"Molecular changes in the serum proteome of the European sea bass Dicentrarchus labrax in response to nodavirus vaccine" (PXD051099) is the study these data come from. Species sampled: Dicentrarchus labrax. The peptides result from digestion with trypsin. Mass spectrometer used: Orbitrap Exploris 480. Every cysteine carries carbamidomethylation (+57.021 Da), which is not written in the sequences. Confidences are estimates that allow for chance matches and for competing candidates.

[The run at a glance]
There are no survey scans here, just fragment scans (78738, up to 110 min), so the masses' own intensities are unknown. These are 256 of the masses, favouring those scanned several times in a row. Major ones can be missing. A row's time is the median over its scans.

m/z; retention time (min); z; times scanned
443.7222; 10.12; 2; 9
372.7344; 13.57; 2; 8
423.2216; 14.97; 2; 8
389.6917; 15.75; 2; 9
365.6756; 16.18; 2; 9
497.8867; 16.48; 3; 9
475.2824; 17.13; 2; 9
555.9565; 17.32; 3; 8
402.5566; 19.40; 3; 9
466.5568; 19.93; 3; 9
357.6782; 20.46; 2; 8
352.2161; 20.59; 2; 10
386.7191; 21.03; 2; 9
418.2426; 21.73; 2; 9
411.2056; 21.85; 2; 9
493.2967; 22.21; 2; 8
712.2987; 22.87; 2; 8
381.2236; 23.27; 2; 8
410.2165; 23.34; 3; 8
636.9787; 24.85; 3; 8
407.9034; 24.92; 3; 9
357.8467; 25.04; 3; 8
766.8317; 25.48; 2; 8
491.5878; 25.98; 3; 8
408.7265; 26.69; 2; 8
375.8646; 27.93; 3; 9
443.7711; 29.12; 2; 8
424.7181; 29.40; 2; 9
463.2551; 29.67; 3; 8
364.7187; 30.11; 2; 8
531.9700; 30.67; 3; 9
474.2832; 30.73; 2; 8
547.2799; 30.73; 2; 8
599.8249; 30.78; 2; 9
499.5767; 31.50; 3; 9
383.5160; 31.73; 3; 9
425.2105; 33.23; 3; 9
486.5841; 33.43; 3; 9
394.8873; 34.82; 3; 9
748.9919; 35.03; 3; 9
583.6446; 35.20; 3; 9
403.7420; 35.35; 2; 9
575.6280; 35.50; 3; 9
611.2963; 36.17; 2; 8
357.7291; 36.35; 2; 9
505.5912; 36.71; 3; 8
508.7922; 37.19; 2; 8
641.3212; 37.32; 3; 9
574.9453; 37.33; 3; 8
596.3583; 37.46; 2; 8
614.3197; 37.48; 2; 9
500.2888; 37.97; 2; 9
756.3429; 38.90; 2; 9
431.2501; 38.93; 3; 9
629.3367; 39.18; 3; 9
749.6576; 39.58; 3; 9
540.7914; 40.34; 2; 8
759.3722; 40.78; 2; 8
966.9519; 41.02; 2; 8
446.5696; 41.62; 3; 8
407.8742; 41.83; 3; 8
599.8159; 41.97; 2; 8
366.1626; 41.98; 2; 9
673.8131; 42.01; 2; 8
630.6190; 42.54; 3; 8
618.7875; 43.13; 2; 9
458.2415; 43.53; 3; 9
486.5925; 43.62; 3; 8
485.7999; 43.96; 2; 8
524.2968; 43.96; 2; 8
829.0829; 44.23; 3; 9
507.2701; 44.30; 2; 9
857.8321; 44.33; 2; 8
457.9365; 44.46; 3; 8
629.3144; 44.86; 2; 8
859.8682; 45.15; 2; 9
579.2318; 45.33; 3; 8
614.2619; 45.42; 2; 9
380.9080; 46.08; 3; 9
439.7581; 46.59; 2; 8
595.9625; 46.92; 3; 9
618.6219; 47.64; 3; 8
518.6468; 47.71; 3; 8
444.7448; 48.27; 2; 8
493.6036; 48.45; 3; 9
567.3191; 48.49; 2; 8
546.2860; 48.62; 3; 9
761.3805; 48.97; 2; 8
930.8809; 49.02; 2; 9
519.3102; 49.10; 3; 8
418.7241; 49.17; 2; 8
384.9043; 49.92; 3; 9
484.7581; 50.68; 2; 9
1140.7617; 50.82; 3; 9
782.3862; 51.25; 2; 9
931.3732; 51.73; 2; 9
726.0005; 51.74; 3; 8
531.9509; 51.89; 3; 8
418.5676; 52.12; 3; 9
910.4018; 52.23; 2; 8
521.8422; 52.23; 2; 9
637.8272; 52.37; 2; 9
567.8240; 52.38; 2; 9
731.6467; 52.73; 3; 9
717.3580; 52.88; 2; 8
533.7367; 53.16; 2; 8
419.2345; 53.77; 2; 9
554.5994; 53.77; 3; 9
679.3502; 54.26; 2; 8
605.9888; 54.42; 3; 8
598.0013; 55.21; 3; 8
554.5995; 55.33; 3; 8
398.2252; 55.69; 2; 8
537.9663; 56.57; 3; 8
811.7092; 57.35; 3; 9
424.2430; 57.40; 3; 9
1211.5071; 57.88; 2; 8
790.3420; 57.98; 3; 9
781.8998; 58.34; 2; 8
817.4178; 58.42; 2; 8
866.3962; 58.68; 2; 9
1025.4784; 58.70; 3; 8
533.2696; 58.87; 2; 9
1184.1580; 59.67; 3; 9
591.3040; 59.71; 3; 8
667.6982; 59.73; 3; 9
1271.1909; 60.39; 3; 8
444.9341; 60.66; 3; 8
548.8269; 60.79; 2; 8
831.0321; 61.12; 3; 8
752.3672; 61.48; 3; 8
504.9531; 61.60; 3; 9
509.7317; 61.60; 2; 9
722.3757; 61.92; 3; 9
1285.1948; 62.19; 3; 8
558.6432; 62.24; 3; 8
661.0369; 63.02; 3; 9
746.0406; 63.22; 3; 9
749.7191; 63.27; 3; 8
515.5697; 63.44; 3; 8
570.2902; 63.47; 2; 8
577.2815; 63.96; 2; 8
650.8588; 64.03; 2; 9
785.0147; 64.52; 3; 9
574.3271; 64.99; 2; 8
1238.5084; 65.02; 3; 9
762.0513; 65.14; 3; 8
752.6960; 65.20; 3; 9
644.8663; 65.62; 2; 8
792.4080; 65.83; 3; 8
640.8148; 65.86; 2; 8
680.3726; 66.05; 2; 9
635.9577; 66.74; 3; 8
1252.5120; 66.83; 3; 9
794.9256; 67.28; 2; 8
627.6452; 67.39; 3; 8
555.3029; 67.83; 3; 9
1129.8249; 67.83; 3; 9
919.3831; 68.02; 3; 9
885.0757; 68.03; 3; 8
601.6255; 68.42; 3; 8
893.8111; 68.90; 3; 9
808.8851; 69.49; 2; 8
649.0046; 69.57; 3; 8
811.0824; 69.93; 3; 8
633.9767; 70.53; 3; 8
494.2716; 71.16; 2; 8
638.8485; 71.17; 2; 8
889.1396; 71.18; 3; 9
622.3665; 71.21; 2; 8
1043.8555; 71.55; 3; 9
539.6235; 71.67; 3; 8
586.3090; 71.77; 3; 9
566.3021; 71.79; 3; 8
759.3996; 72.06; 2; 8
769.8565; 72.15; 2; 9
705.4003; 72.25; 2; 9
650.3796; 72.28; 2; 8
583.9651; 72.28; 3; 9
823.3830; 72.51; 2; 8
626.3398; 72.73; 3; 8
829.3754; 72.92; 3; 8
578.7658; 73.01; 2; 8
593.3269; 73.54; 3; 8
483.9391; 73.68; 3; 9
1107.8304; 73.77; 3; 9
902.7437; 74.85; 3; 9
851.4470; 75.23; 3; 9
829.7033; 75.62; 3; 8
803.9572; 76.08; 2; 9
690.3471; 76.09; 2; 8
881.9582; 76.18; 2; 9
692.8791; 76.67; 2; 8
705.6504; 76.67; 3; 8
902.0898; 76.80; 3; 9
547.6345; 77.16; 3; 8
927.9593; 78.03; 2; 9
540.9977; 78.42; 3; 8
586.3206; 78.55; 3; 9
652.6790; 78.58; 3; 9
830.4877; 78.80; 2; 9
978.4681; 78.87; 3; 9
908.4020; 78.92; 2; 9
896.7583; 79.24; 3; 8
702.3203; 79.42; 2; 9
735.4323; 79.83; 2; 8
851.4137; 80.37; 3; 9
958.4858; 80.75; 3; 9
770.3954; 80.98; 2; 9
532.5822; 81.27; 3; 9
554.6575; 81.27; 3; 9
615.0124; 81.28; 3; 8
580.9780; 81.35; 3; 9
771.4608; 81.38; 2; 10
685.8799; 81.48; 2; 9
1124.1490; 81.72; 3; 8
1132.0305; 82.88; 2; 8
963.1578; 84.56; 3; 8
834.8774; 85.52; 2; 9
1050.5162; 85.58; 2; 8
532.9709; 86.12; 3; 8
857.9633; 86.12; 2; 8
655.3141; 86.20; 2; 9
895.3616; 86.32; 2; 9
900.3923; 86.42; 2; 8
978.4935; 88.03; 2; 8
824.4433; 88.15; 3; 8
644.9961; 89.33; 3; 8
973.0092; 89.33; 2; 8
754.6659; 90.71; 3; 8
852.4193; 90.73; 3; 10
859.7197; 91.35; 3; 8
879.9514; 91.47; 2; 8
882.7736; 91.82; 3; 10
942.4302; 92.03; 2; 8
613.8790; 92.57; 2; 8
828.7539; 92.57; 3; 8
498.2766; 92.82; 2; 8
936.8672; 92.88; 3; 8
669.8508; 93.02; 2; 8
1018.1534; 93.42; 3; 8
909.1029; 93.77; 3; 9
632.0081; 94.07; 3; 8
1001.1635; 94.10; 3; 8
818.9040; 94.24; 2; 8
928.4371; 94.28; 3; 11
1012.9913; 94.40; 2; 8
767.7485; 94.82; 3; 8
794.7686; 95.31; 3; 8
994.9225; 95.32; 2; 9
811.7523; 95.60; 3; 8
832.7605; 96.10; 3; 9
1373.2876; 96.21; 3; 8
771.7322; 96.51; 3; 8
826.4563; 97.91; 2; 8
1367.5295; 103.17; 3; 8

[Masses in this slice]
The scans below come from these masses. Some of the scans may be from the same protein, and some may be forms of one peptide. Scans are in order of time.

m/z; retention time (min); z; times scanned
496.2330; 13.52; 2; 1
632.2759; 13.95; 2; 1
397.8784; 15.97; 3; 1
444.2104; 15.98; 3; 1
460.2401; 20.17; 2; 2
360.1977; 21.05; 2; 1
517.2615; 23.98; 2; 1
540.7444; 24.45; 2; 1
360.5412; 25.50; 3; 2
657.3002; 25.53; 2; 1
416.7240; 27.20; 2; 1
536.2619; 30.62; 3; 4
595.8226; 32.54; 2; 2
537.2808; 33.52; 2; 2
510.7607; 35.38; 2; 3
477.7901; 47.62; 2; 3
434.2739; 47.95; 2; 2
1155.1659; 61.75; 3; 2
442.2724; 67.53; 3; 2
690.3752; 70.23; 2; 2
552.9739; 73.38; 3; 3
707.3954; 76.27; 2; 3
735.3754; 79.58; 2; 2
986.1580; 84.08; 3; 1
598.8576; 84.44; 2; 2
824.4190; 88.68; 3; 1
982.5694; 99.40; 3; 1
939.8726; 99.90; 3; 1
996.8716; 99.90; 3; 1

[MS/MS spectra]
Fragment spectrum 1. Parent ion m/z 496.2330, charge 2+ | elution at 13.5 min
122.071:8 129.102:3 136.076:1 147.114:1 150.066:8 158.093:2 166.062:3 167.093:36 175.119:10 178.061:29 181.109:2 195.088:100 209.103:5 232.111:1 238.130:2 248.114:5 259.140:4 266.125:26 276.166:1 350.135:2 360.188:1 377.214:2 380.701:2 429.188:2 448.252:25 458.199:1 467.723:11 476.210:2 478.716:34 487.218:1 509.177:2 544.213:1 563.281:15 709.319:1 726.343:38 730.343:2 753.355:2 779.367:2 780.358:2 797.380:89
Candidates, best first:
#1 GHAYDATTR | 99%
From: Apolipoprotein Ba (apoba, A0A8C4DSJ0)
Fragment assignments: 175.119 y1; 276.166 y2; 377.214 y3; 448.252 y4; 563.281 y5; 726.343 y6; 797.380 y7; 467.723 y8²⁺; 195.088 b2; 266.125 b3; 429.188 b4; 544.213 b5; 158.093 y1-NH3; 259.140 y2-NH3; 360.188 y3-NH3; 709.319 y6-NH3; 779.367 y7-H2O; 780.358 y7-NH3; 248.114 b3-H2O; 167.093 a2; 238.130 a3; 181.109 int. HA-CO; 209.103 int. HA; 350.135 int. AYD; 136.076 immonium Y

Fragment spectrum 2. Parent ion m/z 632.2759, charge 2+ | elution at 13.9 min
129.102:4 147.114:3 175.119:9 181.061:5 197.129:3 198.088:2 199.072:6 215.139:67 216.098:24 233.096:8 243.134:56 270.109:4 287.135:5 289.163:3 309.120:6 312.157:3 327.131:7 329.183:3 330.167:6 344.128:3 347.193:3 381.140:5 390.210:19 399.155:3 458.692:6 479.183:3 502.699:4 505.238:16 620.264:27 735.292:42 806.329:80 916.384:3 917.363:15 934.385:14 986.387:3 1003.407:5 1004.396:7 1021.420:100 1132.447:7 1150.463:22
Candidates, best first:
#1 IESQADDDTNR | 99%
From: Apolipoprotein Ba (apoba, A0A8C4DSJ0)
Fragment assignments: 175.119 y1; 289.163 y2; 390.210 y3; 505.238 y4; 620.264 y5; 735.292 y6; 806.329 y7; 934.385 y8; 1021.420 y9; 1150.463 y10; 243.134 b2; 330.167 b3; 916.384 y8-H2O; 917.363 y8-NH3; 458.692 y8-H2O²⁺; 1003.407 y9-H2O; 1004.396 y9-NH3; 502.699 y9-NH3²⁺; 1132.447 y10-H2O; 312.157 b3-H2O; 215.139 a2; 198.088 int. SQ-H2O; 216.098 int. SQ; 287.135 int. SQA

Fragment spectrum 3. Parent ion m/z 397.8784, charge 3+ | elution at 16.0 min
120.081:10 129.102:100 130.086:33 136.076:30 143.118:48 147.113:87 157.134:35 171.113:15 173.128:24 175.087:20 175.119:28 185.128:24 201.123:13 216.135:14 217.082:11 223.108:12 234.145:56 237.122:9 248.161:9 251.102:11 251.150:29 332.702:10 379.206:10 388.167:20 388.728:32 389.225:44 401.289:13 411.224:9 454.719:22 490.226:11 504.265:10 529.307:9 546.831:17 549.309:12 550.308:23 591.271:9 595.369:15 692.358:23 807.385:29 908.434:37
Candidates, best first:
#1 LAVTDSDAKGSK | 99%
From: Apolipoprotein Ba (apoba, A0A8C4DSJ0)
Fragment assignments: 147.113 y1; 234.145 y2; 692.358 y7; 807.385 y8; 908.434 y9; 454.719 y9²⁺; 185.128 b2; 129.102 y1-H2O; 130.086 y1-NH3; 216.135 y2-H2O; 157.134 a2

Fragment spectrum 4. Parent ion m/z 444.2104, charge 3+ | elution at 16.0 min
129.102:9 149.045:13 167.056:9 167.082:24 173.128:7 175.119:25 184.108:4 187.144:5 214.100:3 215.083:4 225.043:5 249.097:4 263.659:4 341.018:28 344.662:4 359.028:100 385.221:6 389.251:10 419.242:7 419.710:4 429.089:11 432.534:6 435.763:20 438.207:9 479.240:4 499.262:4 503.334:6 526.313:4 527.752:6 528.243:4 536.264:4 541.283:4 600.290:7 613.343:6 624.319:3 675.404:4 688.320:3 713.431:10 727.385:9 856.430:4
Candidates, best first:
#1 QMNTENSHTLR | 99%
From: Apolipoprotein Ba (apoba, A0A8C4DSJ0)
Fragment assignments: 175.119 y1; 389.251 y3; 526.313 y4; 263.659 y4²⁺; 613.343 y5; 727.385 y6; 856.430 y7; 479.240 y8²⁺; 536.264 y9²⁺; 419.710 y7-H2O²⁺; 527.752 y9-NH3²⁺; 438.207 prec-H2O³⁺

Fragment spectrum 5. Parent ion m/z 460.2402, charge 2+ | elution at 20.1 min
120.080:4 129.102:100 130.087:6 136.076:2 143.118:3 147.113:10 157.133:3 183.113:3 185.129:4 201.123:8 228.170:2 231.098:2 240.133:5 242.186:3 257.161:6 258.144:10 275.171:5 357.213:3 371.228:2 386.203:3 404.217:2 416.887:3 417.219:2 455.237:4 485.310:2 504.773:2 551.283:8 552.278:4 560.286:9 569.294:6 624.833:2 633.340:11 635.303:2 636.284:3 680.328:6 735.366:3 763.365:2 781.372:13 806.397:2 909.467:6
Relative to scan 3, the neutral mass is about 272.15 Da lighter. The peaks in common include scan 3's b2 and y1. Moved by the same mass: that scan's y9 to 636.284 (y6 here).
Candidates, best first:
#1 LAVTDSDAK | 95%
From: Apolipoprotein Ba (apoba, A0A8C4DSJ0)
Fragment assignments: 147.113 y1; 636.284 y6; 806.397 y8; 185.129 b2; 129.102 y1-H2O; 130.087 y1-NH3; 201.123 y2-NH3; 569.294 b6-H2O; 157.133 a2

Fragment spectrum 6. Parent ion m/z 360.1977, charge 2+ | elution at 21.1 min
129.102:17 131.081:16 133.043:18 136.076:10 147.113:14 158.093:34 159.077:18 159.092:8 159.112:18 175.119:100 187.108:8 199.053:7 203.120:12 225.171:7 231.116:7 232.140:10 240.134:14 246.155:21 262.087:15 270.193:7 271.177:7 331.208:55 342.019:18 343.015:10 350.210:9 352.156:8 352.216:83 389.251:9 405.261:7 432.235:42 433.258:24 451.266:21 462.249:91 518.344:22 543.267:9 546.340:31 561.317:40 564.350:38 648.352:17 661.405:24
Candidates, best first:
#1 ASVMVGR | 99%
From: Apolipoprotein Ba (apoba, A0A8C4DSJ0)
Fragment assignments: 175.119 y1; 232.140 y2; 331.208 y3; 462.249 y4; 561.317 y5; 648.352 y6; 159.077 b2; 158.093 y1-NH3; 240.134 b3-H2O; 131.081 a2; 159.112 int. SV-CO; 187.108 int. SV; 203.120 int. VM-CO; 231.116 int. VM

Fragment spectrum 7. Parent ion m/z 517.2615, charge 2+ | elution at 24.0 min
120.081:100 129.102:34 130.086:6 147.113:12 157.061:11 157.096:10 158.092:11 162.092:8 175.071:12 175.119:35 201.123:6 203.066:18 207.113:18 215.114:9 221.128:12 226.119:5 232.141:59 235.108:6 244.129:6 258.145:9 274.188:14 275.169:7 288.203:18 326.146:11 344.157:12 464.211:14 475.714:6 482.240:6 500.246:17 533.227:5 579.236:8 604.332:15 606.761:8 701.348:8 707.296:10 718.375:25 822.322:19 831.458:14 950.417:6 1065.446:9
Candidates, best first:
#1 SDLNSEIQK | 99%
From: Apolipoprotein Ba (apoba, A0A8C4DSJ0)
Fragment assignments: 147.113 y1; 275.169 y2; 604.332 y5; 718.375 y6; 831.458 y7; 203.066 b2; 129.102 y1-H2O; 130.086 y1-NH3; 258.145 y2-NH3; 701.348 y6-NH3; 175.071 a2
Further peaks fit a co-eluting peptide: FSTFDKDQDSSDR, 3+, precursor 516.56. Ions: 175.119 y1; 235.108 b2; 464.211 y4; 579.236 y5; 707.296 y6; 822.322 y7; 950.417 y8; 1065.446 y9

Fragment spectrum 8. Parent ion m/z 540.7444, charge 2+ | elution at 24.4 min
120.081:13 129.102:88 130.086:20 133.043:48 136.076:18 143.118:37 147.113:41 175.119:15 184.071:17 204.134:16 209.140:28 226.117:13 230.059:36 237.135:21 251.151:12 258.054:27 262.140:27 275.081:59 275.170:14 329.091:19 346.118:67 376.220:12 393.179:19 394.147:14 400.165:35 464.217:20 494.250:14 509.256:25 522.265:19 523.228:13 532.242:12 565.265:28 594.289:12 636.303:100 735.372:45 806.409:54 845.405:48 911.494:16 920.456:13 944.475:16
Candidates, best first:
#1 CNAVATAMDK | 99%
From: Apolipoprotein Ba (apoba, A0A8C4DSJ0)
Fragment assignments: 147.113 y1; 262.140 y2; 393.179 y3; 464.217 y4; 565.265 y5; 636.303 y6; 735.372 y7; 806.409 y8; 920.456 y9; 275.081 b2; 346.118 b3; 129.102 y1-H2O; 130.086 y1-NH3; 258.054 b2-NH3; 329.091 b3-NH3; 133.043 a1

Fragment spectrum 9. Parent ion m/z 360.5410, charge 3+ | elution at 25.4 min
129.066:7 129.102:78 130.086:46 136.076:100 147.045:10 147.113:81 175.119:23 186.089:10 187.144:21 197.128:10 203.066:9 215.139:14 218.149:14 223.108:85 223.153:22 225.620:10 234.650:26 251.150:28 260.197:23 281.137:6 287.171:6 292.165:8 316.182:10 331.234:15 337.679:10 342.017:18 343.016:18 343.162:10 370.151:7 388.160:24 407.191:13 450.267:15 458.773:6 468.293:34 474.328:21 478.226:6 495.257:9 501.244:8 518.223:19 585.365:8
Candidates, best first:
#1 YKDAQLTLK | 99%
From: Apolipoprotein Ba (apoba, A0A8C4DSJ0)
Fragment assignments: 147.113 y1; 260.197 y2; 474.328 y4; 458.773 y8²⁺; 292.165 b2; 407.191 b3; 478.226 b4; 129.102 y1-H2O; 130.086 y1-NH3; 585.365 y5-NH3; 450.267 y8-NH3²⁺; 136.076 immonium Y

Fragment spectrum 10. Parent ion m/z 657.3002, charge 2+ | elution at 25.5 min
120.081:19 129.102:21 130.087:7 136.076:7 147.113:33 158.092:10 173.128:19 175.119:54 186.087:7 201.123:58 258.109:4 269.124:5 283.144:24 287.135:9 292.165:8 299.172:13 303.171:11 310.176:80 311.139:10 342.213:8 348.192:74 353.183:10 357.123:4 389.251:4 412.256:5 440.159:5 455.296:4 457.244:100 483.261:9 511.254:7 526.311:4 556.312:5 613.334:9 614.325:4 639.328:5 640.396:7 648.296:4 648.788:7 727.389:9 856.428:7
Against scan 4, the neutral mass is about 17.02 Da lighter. Shared peaks include scan 4's y1, y3, y4, y6 and y7.
Candidates, best first:
#1 [Gln->pyro-Glu]-QMNTENSHTLR | 99%
From: Apolipoprotein Ba (apoba, A0A8C4DSJ0)
Fragment assignments: 175.119 y1; 389.251 y3; 526.311 y4; 727.389 y6; 856.428 y7; 357.123 b3; 158.092 y1-NH3; 440.159 b4-H2O; 648.296 prec-H2O²⁺; 648.788 prec-NH3²⁺

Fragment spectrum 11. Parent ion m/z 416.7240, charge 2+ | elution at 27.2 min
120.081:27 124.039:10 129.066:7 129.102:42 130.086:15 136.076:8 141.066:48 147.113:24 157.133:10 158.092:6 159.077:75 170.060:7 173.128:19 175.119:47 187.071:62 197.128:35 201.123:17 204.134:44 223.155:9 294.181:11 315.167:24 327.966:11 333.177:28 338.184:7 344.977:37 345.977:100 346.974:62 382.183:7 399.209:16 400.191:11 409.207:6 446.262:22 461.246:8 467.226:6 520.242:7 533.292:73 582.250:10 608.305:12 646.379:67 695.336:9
Candidates, best first:
#1 GELSIEGK | 99%
From: Apolipoprotein Ba (apoba, A0A8C4DSJ0)
Fragment assignments: 147.113 y1; 204.134 y2; 333.177 y3; 446.262 y4; 533.292 y5; 646.379 y6; 187.071 b2; 129.102 y1-H2O; 130.086 y1-NH3; 315.167 y3-H2O; 159.077 a2; 173.128 int. LS-CO; 201.123 int. LS

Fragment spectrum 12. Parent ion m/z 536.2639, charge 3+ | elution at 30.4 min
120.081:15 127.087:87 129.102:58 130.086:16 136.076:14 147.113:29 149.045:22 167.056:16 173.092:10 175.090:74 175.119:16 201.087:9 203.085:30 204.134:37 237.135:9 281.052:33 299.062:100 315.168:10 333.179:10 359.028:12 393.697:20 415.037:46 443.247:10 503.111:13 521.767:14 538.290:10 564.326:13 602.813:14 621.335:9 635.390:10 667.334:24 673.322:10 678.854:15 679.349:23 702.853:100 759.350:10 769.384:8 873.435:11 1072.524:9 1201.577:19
Against scan 11, the neutral mass is about 774.34 Da heavier. The peaks in common include scan 11's y1, y2 and y3.
Candidates, best first:
#1 AMAEESRGELSIEGK | 99%
From: Apolipoprotein Ba (apoba, A0A8C4DSJ0)
Fragment assignments: 147.113 y1; 204.134 y2; 333.179 y3; 538.290 y10²⁺; 602.813 y11²⁺; 667.334 y12²⁺; 702.853 y13²⁺; 203.085 b2; 129.102 y1-H2O; 130.086 y1-NH3; 315.168 y3-H2O; 175.090 a2; 443.247 int. ELSI

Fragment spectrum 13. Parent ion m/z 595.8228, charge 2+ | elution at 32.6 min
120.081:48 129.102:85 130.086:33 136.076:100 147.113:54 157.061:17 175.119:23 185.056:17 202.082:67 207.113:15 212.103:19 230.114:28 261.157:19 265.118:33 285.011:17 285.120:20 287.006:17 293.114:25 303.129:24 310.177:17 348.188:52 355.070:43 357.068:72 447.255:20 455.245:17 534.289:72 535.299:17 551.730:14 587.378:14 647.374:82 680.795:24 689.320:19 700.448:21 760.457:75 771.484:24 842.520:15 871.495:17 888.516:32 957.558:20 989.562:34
Candidates, best first:
#1 SNTQLLSVSNK | 99%
From: Apolipoprotein Ba (apoba, A0A8C4DSJ0)
Fragment assignments: 147.113 y1; 261.157 y2; 348.188 y3; 447.255 y4; 534.289 y5; 647.374 y6; 760.457 y7; 888.516 y8; 989.562 y9; 202.082 b2; 303.129 b3; 129.102 y1-H2O; 130.086 y1-NH3; 871.495 y8-NH3; 185.056 b2-NH3; 285.120 b3-H2O; 212.103 int. TQ-H2O; 230.114 int. TQ

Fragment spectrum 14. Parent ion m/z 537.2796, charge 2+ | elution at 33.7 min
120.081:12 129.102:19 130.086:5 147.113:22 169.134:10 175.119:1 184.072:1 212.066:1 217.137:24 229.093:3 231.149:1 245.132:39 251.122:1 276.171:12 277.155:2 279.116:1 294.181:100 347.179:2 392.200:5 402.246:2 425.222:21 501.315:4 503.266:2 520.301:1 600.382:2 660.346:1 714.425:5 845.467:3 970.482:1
Candidates, best first:
#1 NNMNVVLNR | 90%
From: Apolipoprotein Ba (apoba, A0A8C4DSJ0)
Fragment assignments: 175.119 y1; 402.246 y3; 501.315 y4; 600.382 y5; 714.425 y6; 845.467 y7; 229.093 b2; 212.066 b2-NH3

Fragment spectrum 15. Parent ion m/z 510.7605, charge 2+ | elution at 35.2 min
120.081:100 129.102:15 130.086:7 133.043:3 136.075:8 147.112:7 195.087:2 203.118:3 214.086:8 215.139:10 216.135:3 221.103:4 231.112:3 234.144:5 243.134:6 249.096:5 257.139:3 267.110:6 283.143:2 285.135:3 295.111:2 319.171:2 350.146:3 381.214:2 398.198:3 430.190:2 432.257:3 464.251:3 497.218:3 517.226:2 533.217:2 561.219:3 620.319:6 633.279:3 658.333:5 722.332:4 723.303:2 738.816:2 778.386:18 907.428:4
Candidates, best first:
#1 LEGTGMLSGR | 99%
From: Apolipoprotein Ba (apoba, A0A8C4DSJ0)
Fragment assignments: 319.171 y3; 432.257 y4; 620.319 y6; 778.386 y8; 907.428 y9; 243.134 b2; 215.139 a2

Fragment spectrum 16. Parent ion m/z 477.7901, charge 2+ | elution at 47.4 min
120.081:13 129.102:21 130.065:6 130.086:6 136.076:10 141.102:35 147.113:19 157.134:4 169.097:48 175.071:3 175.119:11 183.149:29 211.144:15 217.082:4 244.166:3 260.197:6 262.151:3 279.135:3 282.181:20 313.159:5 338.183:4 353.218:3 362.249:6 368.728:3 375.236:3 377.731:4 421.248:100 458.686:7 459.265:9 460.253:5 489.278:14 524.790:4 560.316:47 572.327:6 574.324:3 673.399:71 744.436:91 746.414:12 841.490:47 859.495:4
Candidates, best first:
#1 IPALANLRS | 99%
From: Apolipoprotein Ba (apoba, A0A8C4DSJ0)
Fragment assignments: 262.151 y2; 375.236 y3; 489.278 y4; 560.316 y5; 673.399 y6; 744.436 y7; 841.490 y8; 421.248 y8²⁺; 211.144 b2; 282.181 b3; 183.149 a2; 141.102 int. PA-CO; 169.097 int. PA; 353.218 int. PALA

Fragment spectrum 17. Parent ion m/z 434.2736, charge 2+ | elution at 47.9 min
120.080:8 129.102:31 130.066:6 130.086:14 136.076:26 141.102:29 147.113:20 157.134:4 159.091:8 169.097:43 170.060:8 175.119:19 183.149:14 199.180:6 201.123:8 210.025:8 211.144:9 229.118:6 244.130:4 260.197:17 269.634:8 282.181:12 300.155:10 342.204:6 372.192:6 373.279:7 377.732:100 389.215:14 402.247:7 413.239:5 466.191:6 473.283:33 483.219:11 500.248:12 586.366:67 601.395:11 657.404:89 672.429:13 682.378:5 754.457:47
Relative to scan 16, this peptide measures about 87.03 Da lighter. The peaks in common include scan 16's b2 and b3. Shifted by that mass: scan 16's y2 to 175.119 (y1 here), y4 to 402.247 (y3 here), y5 to 473.283 (y4 here), y6 to 586.366 (y5 here), y7 to 657.404 (y6 here).
Candidates, best first:
#1 IPALANLR | 99%
From: Apolipoprotein Ba (apoba, A0A8C4DSJ0)
Fragment assignments: 175.119 y1; 402.247 y3; 473.283 y4; 586.366 y5; 657.404 y6; 754.457 y7; 377.732 y7²⁺; 211.144 b2; 282.181 b3; 183.149 a2; 141.102 int. PA-CO; 169.097 int. PA

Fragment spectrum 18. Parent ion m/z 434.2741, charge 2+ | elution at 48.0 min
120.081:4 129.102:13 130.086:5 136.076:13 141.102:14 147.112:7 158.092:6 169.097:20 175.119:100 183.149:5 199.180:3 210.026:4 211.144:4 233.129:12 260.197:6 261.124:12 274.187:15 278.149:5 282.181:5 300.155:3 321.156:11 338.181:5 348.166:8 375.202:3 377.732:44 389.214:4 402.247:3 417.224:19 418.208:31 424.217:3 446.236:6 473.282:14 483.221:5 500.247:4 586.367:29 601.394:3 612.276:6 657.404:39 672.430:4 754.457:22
Same precursor as scan 17 and at about the same time. Recurring here: that scan's b3, y1, y3, y4, y5, y6, y7 and y7²⁺.
Candidates, best first:
#1 IPALANLR | 99%
From: Apolipoprotein Ba (apoba, A0A8C4DSJ0)
Fragment assignments: 175.119 y1; 402.247 y3; 473.282 y4; 586.367 y5; 657.404 y6; 754.457 y7; 377.732 y7²⁺; 211.144 b2; 282.181 b3; 158.092 y1-NH3; 183.149 a2; 141.102 int. PA-CO; 169.097 int. PA

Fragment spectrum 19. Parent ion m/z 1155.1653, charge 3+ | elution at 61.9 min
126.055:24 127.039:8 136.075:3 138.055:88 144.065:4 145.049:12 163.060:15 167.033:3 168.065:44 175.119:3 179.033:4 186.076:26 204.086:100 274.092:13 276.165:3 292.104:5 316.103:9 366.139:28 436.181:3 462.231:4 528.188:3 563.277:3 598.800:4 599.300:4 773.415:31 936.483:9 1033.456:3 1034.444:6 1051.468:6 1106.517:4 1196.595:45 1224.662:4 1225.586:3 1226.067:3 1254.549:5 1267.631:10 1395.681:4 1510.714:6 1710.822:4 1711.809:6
Candidates, best first: no confident match

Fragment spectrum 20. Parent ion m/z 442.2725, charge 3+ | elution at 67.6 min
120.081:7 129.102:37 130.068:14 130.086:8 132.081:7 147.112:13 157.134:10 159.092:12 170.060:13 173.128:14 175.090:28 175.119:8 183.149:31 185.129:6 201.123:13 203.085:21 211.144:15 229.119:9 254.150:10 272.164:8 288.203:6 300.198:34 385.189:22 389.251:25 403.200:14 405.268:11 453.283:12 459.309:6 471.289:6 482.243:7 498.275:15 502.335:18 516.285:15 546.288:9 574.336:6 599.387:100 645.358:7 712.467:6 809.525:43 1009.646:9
Candidates, best first:
#1 MAISLPLPLGGKK | 99%
From: Apolipoprotein Ba (apoba, A0A8C4DSJ0)
Fragment assignments: 147.112 y1; 389.251 y4; 502.335 y5; 599.387 y6; 300.198 y6²⁺; 712.467 y7; 809.525 y8; 405.268 y8²⁺; 1009.646 y10; 203.085 b2; 403.200 b4; 516.285 b5; 129.102 y1-H2O; 130.086 y1-NH3; 385.189 b4-H2O; 498.275 b5-H2O; 175.090 a2; 157.134 int. AI-CO; 173.128 int. IS-CO; 183.149 int. LP-CO; 185.129 int. AI; 201.123 int. IS; 211.144 int. LP; 453.283 int. PLGGK

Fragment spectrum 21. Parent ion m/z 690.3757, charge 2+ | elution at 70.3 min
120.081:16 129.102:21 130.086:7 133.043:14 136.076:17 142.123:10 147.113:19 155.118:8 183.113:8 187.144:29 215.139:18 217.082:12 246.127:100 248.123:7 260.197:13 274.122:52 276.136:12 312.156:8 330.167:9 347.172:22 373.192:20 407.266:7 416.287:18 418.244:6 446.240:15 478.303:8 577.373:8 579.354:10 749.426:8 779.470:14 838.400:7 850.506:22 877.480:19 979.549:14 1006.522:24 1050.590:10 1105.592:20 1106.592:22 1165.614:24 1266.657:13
Candidates, best first:
#1 ITDAEASLYGVLK | 99%
From: Apolipoprotein Ba (apoba, A0A8C4DSJ0)
Fragment assignments: 147.113 y1; 260.197 y2; 416.287 y4; 579.354 y5; 779.470 y7; 850.506 y8; 979.549 y9; 1050.590 y10; 1165.614 y11; 1266.657 y12; 215.139 b2; 330.167 b3; 129.102 y1-H2O; 130.086 y1-NH3; 312.156 b3-H2O; 187.144 a2; 136.076 immonium Y
Further peaks fit a co-eluting peptide: CLVEGAGDVAFIK, 2+, precursor 689.85. Ions: 274.122 b2; 373.192 b3; 407.266 y3; 478.303 y4; 577.373 y5; 749.426 y7; 877.480 y9; 1006.522 y10; 1105.592 y11

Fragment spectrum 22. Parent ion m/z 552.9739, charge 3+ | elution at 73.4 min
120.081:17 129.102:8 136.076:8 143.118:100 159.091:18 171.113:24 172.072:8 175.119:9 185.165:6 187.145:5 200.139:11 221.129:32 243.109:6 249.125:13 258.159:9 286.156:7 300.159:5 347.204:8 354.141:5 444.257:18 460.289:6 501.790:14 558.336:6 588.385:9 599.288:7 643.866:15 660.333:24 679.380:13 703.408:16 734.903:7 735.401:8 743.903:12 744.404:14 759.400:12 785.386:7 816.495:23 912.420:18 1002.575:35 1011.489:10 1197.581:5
Candidates, best first:
#1 GIEAGNIWLDKLTAR | 99%
From: Apolipoprotein Ba (apoba, A0A8C4DSJ0)
Fragment assignments: 175.119 y1; 347.204 y3; 460.289 y4; 588.385 y5; 703.408 y6; 816.495 y7; 1002.575 y8; 501.790 y8²⁺; 558.336 y9²⁺; 643.866 y11²⁺; 679.380 y12²⁺; 743.903 y13²⁺; 171.113 b2; 300.159 b3; 734.903 y13-H2O²⁺; 735.401 y13-NH3²⁺; 143.118 a2; 172.072 int. GN; 243.109 int. AGN; 159.091 immonium W; 744.404 y13²⁺+i
Further peaks fit a co-eluting peptide: QVPTVMEIVSEPATR, 3+, precursor 552.96. Ions: 444.257 y4; 660.333 y6; 759.400 y7; 785.386 b7

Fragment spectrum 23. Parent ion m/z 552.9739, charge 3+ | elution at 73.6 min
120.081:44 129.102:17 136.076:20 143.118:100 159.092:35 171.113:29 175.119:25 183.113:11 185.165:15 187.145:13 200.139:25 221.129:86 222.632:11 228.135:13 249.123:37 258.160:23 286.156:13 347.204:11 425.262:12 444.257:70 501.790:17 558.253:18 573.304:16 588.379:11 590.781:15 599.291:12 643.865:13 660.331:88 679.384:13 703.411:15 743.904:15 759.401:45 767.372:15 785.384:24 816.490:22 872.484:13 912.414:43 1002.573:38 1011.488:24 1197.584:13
The same precursor as scan 22 and at about the same time. The peaks in common include scan 22's y5, y6, y7, y8, y8²⁺, y11²⁺, y12²⁺ and y13²⁺.
Candidates, best first:
#1 GIEAGNIWLDKLTAR | 99%
From: Apolipoprotein Ba (apoba, A0A8C4DSJ0)
Fragment assignments: 175.119 y1; 347.204 y3; 588.379 y5; 703.411 y6; 816.490 y7; 1002.573 y8; 501.790 y8²⁺; 643.865 y11²⁺; 679.384 y12²⁺; 743.904 y13²⁺; 171.113 b2; 143.118 a2; 159.092 immonium W
Further peaks fit a co-eluting peptide: QVPTVMEIVSEPATR, 3+, precursor 552.96. Ions: 228.135 b2; 444.257 y4; 660.331 y6; 759.401 y7; 785.384 b7; 872.484 y8

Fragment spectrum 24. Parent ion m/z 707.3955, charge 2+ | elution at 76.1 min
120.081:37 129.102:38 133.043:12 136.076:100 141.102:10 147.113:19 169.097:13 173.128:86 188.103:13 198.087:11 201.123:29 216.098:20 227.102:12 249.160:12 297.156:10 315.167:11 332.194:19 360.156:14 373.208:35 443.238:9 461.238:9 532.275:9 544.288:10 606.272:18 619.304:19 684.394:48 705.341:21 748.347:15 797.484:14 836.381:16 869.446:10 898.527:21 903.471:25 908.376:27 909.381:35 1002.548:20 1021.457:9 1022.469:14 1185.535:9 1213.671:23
Candidates, best first:
#1 SISDLTLPTLPEK | 99%
From: Apolipoprotein Ba (apoba, A0A8C4DSJ0)
Fragment assignments: 147.113 y1; 373.208 y3; 684.394 y6; 797.484 y7; 898.527 y8; 1213.671 y11; 201.123 b2; 129.102 y1-H2O; 173.128 a2

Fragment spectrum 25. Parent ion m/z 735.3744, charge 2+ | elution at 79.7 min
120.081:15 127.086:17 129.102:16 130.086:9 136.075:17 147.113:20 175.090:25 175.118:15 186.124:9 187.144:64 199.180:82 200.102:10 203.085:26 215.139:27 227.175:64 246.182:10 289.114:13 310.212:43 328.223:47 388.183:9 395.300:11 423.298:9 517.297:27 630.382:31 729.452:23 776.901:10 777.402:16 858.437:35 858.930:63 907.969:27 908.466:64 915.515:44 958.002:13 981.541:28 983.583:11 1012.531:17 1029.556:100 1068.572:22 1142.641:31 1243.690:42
Candidates, best first:
#1 AMAQSPFNLLSYK | 90%
From: Apolipoprotein Ba (apoba, A0A8C4DSJ0)
Fragment assignments: 147.113 y1; 981.541 y8; 1068.572 y9; 203.085 b2; 129.102 y1-H2O; 130.086 y1-NH3; 175.090 a2; 120.081 immonium F; 136.075 immonium Y
Further peaks fit a co-eluting peptide: LLTINGEVLGDVVK, 2+, precursor 735.43. Ions: 227.175 b2; 246.182 y2; 328.223 b3; 517.297 y5; 630.382 y6; 729.452 y7; 915.515 y9; 1029.556 y10; 1142.641 y11; 1243.690 y12

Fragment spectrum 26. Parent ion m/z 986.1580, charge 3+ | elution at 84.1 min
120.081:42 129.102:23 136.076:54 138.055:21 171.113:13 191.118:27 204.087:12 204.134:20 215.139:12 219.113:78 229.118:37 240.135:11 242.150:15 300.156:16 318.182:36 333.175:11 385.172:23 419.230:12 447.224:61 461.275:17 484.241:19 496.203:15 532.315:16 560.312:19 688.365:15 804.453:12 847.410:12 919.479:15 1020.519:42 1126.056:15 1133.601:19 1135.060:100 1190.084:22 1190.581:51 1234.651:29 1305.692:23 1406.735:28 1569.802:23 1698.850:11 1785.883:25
Candidates, best first:
#1 FAVEIQPTGEVSEYTATITDETLKEGK | 99%
From: Apolipoprotein Ba (apoba, A0A8C4DSJ0)
Fragment assignments: 204.134 y2; 333.175 y3; 461.275 y4; 804.453 y7; 919.479 y8; 1020.519 y9; 1133.601 y10; 1234.651 y11; 1305.692 y12; 1406.735 y13; 1569.802 y14; 1698.850 y15; 1785.883 y16; 1135.060 y21²⁺; 219.113 b2; 318.182 b3; 447.224 b4; 560.312 b5; 688.365 b6; 129.102 y1-H2O; 1126.056 y21-H2O²⁺; 1190.084 y22-H2O²⁺; 1190.581 y22-NH3²⁺; 191.118 a2; 419.230 a4; 532.315 a5; 171.113 int. AV; 215.139 int. TI; 229.118 int. VE; 242.150 int. IQ; 300.156 int. AVE; 385.172 int. PTGE; 484.241 int. PTGEV; 120.081 immonium F; 136.076 immonium Y

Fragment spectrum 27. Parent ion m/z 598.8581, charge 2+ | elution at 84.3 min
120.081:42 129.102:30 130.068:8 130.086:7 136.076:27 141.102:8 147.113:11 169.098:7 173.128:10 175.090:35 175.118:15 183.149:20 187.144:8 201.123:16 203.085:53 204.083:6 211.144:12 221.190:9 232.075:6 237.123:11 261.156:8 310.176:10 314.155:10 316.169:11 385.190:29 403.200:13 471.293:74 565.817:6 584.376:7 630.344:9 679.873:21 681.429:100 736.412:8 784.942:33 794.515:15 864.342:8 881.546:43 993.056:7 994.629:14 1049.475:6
Compared with scan 20, the neutral mass is about 128.09 Da lighter. The peaks in common include scan 20's b2, b4 and y1. Moved by the same mass: that scan's y4 to 261.156 (y3 here), y6 to 471.293 (y5 here), y7 to 584.376 (y6 here), y8 to 681.429 (y7 here), y10 to 881.546 (y9 here).
Candidates, best first:
#1 MAISLPLPLGGK | 99%
From: Apolipoprotein Ba (apoba, A0A8C4DSJ0)
Fragment assignments: 147.113 y1; 261.156 y3; 471.293 y5; 584.376 y6; 681.429 y7; 794.515 y8; 881.546 y9; 994.629 y10; 203.085 b2; 316.169 b3; 403.200 b4; 129.102 y1-H2O; 130.086 y1-NH3; 385.190 b4-H2O; 175.090 a2; 173.128 int. IS-CO; 183.149 int. LP-CO; 201.123 int. IS; 211.144 int. LP

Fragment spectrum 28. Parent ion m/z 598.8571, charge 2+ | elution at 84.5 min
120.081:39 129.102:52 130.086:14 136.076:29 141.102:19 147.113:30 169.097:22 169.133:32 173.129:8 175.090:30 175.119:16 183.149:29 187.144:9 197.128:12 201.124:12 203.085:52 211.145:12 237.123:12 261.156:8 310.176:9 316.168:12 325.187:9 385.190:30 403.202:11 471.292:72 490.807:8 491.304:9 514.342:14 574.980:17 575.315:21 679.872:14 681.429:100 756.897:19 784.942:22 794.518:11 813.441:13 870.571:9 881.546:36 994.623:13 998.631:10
Same precursor as scan 27 and at about the same time. Shared peaks include that scan's b4, y1, y3, y5, y7, y8, y9 and y10.
Candidates, best first:
#1 MAISLPLPLGGK | 99%
From: Apolipoprotein Ba (apoba, A0A8C4DSJ0)
Fragment assignments: 147.113 y1; 261.156 y3; 471.292 y5; 681.429 y7; 794.518 y8; 881.546 y9; 994.623 y10; 203.085 b2; 316.168 b3; 403.202 b4; 129.102 y1-H2O; 130.086 y1-NH3; 385.190 b4-H2O; 175.090 a2; 173.129 int. IS-CO; 183.149 int. LP-CO; 201.124 int. IS; 211.145 int. LP; 325.187 int. PLGG

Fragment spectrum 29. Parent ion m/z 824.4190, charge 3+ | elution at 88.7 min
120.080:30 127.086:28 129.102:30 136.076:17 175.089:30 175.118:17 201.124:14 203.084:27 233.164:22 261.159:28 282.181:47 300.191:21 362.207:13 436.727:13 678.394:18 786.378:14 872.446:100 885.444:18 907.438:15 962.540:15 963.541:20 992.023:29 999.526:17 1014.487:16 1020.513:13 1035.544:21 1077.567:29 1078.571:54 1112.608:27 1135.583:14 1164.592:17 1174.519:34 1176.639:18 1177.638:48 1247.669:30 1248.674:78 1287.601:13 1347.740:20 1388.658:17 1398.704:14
Candidates, best first:
#1 AMAQSPFNLLSYKLEGTGMLSGR | 90%
From: Apolipoprotein Ba (apoba, A0A8C4DSJ0)
Fragment assignments: 175.118 y1; 907.438 y9; 1020.513 y10; 1398.704 y13; 992.023 y18²⁺; 1035.544 y19²⁺; 203.084 b2; 175.089 a2; 120.080 immonium F; 136.076 immonium Y
Further peaks fit a co-eluting peptide: FLTLCEVEVYGYR, 2+, precursor 824.91. Ions: 261.159 b2; 362.207 b3; 786.378 y6; 885.444 y7; 1014.487 y8; 1174.519 y9; 1287.601 y10; 1388.658 y11

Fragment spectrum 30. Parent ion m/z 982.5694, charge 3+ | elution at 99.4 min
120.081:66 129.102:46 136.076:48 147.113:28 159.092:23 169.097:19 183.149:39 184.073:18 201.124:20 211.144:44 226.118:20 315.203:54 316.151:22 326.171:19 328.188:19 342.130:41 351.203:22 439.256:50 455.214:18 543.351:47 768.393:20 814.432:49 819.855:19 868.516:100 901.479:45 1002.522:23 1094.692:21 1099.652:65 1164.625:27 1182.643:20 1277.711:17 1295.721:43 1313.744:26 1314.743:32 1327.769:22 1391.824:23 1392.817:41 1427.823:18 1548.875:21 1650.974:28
Candidates, best first:
#1 KTDELNIPALSIPLIDLPQIGLYIPAK | 90%
From: Apolipoprotein Ba (apoba, A0A8C4DSJ0)
Fragment assignments: 147.113 y1; 315.203 y3; 1099.652 y10; 1327.769 y12; 1650.974 y15; 814.432 b7; 1182.643 b11; 1295.721 b12; 129.102 y1-H2O; 201.124 y2-NH3; 1164.625 b11-H2O; 1277.711 b12-H2O; 326.171 int. DLP; 439.256 int. PLID; 136.076 immonium Y

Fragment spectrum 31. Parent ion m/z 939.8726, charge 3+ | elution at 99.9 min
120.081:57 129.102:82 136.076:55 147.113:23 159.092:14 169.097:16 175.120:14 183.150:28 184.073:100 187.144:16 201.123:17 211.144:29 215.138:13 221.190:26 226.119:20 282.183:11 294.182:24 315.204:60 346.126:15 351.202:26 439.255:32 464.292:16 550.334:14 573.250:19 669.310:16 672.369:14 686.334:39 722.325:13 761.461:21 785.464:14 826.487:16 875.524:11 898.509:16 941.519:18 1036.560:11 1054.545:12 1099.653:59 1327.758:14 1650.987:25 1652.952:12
Relative to scan 30, the neutral mass is about 128.09 Da lighter. Shared peaks include scan 30's y1, y3, y10, y12 and y15. Moved by the same mass: that scan's b7 to 686.334 (b6 here), b11 to 1054.545 (b10 here).
Candidates, best first:
#1 TDELNIPALSIPLIDLPQIGLYIPAK | 90%
From: Apolipoprotein Ba (apoba, A0A8C4DSJ0)
Fragment assignments: 147.113 y1; 315.204 y3; 761.461 y7; 1099.653 y10; 550.334 y10²⁺; 1327.758 y12; 1650.987 y15; 346.126 b3; 573.250 b5; 686.334 b6; 1054.545 b10; 129.102 y1-H2O; 201.123 y2-NH3; 669.310 b6-NH3; 282.183 int. IPA; 439.255 int. PLID; 672.369 int. PQIGLY; 136.076 immonium Y

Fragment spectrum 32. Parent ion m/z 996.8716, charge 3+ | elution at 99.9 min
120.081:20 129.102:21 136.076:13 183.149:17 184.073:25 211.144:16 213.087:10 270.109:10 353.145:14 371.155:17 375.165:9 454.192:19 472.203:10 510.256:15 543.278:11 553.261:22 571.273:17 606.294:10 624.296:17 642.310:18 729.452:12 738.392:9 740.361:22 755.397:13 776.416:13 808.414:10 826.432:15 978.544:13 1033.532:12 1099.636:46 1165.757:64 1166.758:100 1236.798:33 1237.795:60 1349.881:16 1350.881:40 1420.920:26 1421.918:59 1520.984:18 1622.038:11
Candidates, best first:
#1 NYPIPSFTIPPSLDFTVPLLGLAEASTK | 60%
From: Apolipoprotein Ba (apoba, A0A8C4DSJ0), if the peptide is right
Fragment assignments: 776.416 y8; 1099.636 y11; 978.544 y19²⁺; 375.165 b3; 1033.532 b9; 129.102 y1-H2O; 120.081 immonium F; 136.076 immonium Y

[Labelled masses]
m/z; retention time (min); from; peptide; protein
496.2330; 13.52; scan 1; GHAYDATTR; apoba
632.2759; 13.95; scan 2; IESQADDDTNR; apoba
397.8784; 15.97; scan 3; LAVTDSDAKGSK; apoba
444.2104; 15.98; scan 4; QMNTENSHTLR; apoba
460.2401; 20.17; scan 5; LAVTDSDAK; apoba
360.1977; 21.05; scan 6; ASVMVGR; apoba
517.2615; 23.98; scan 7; SDLNSEIQK; apoba
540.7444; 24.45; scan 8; CNAVATAMDK; apoba
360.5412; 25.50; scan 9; YKDAQLTLK; apoba
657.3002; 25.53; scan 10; [Gln->pyro-Glu]-QMNTENSHTLR; apoba
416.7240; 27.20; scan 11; GELSIEGK; apoba
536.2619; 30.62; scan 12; AMAEESRGELSIEGK; apoba
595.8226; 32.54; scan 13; SNTQLLSVSNK; apoba
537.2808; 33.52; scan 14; NNMNVVLNR; apoba
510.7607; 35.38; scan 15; LEGTGMLSGR; apoba
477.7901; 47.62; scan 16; IPALANLRS; apoba
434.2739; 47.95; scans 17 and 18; IPALANLR; apoba
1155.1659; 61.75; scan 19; no label; -
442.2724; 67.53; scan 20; MAISLPLPLGGKK; apoba
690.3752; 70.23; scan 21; ITDAEASLYGVLK; apoba
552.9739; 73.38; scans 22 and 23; GIEAGNIWLDKLTAR; apoba
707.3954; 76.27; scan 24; SISDLTLPTLPEK; apoba
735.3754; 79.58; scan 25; AMAQSPFNLLSYK; apoba
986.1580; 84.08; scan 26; FAVEIQPTGEVSEYTATITDETLKEGK; apoba
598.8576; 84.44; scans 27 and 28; MAISLPLPLGGK; apoba
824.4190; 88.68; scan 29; AMAQSPFNLLSYKLEGTGMLSGR; apoba
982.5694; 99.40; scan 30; KTDELNIPALSIPLIDLPQIGLYIPAK; apoba
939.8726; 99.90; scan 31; TDELNIPALSIPLIDLPQIGLYIPAK; apoba
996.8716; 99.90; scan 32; NYPIPSFTIPPSLDFTVPLLGLAEASTK (uncertain); apoba, if the peptide is right

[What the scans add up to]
- Scans 1, 2, 3, 4, 5, 6, 7, 8, 9, 10, 11, 12, 13, 14, 15, 16, 17, 18, 20, 21, 22, 23, 24, 25, 26, 27, 28, 29, 30 and 31: 26 peptides of Apolipoprotein Ba (apoba, A0A8C4DSJ0). These scans cover residues 918-928, 988-1014, 1067-1078, 1169-1177, 1215-1238, 1241-1253, 1271-1309, 1367-1389, 1541-1559, 1578-1588, 1622-1628, 1667-1712 and 1727-1737 of its 4412 residues. Scan 32 may belong here too.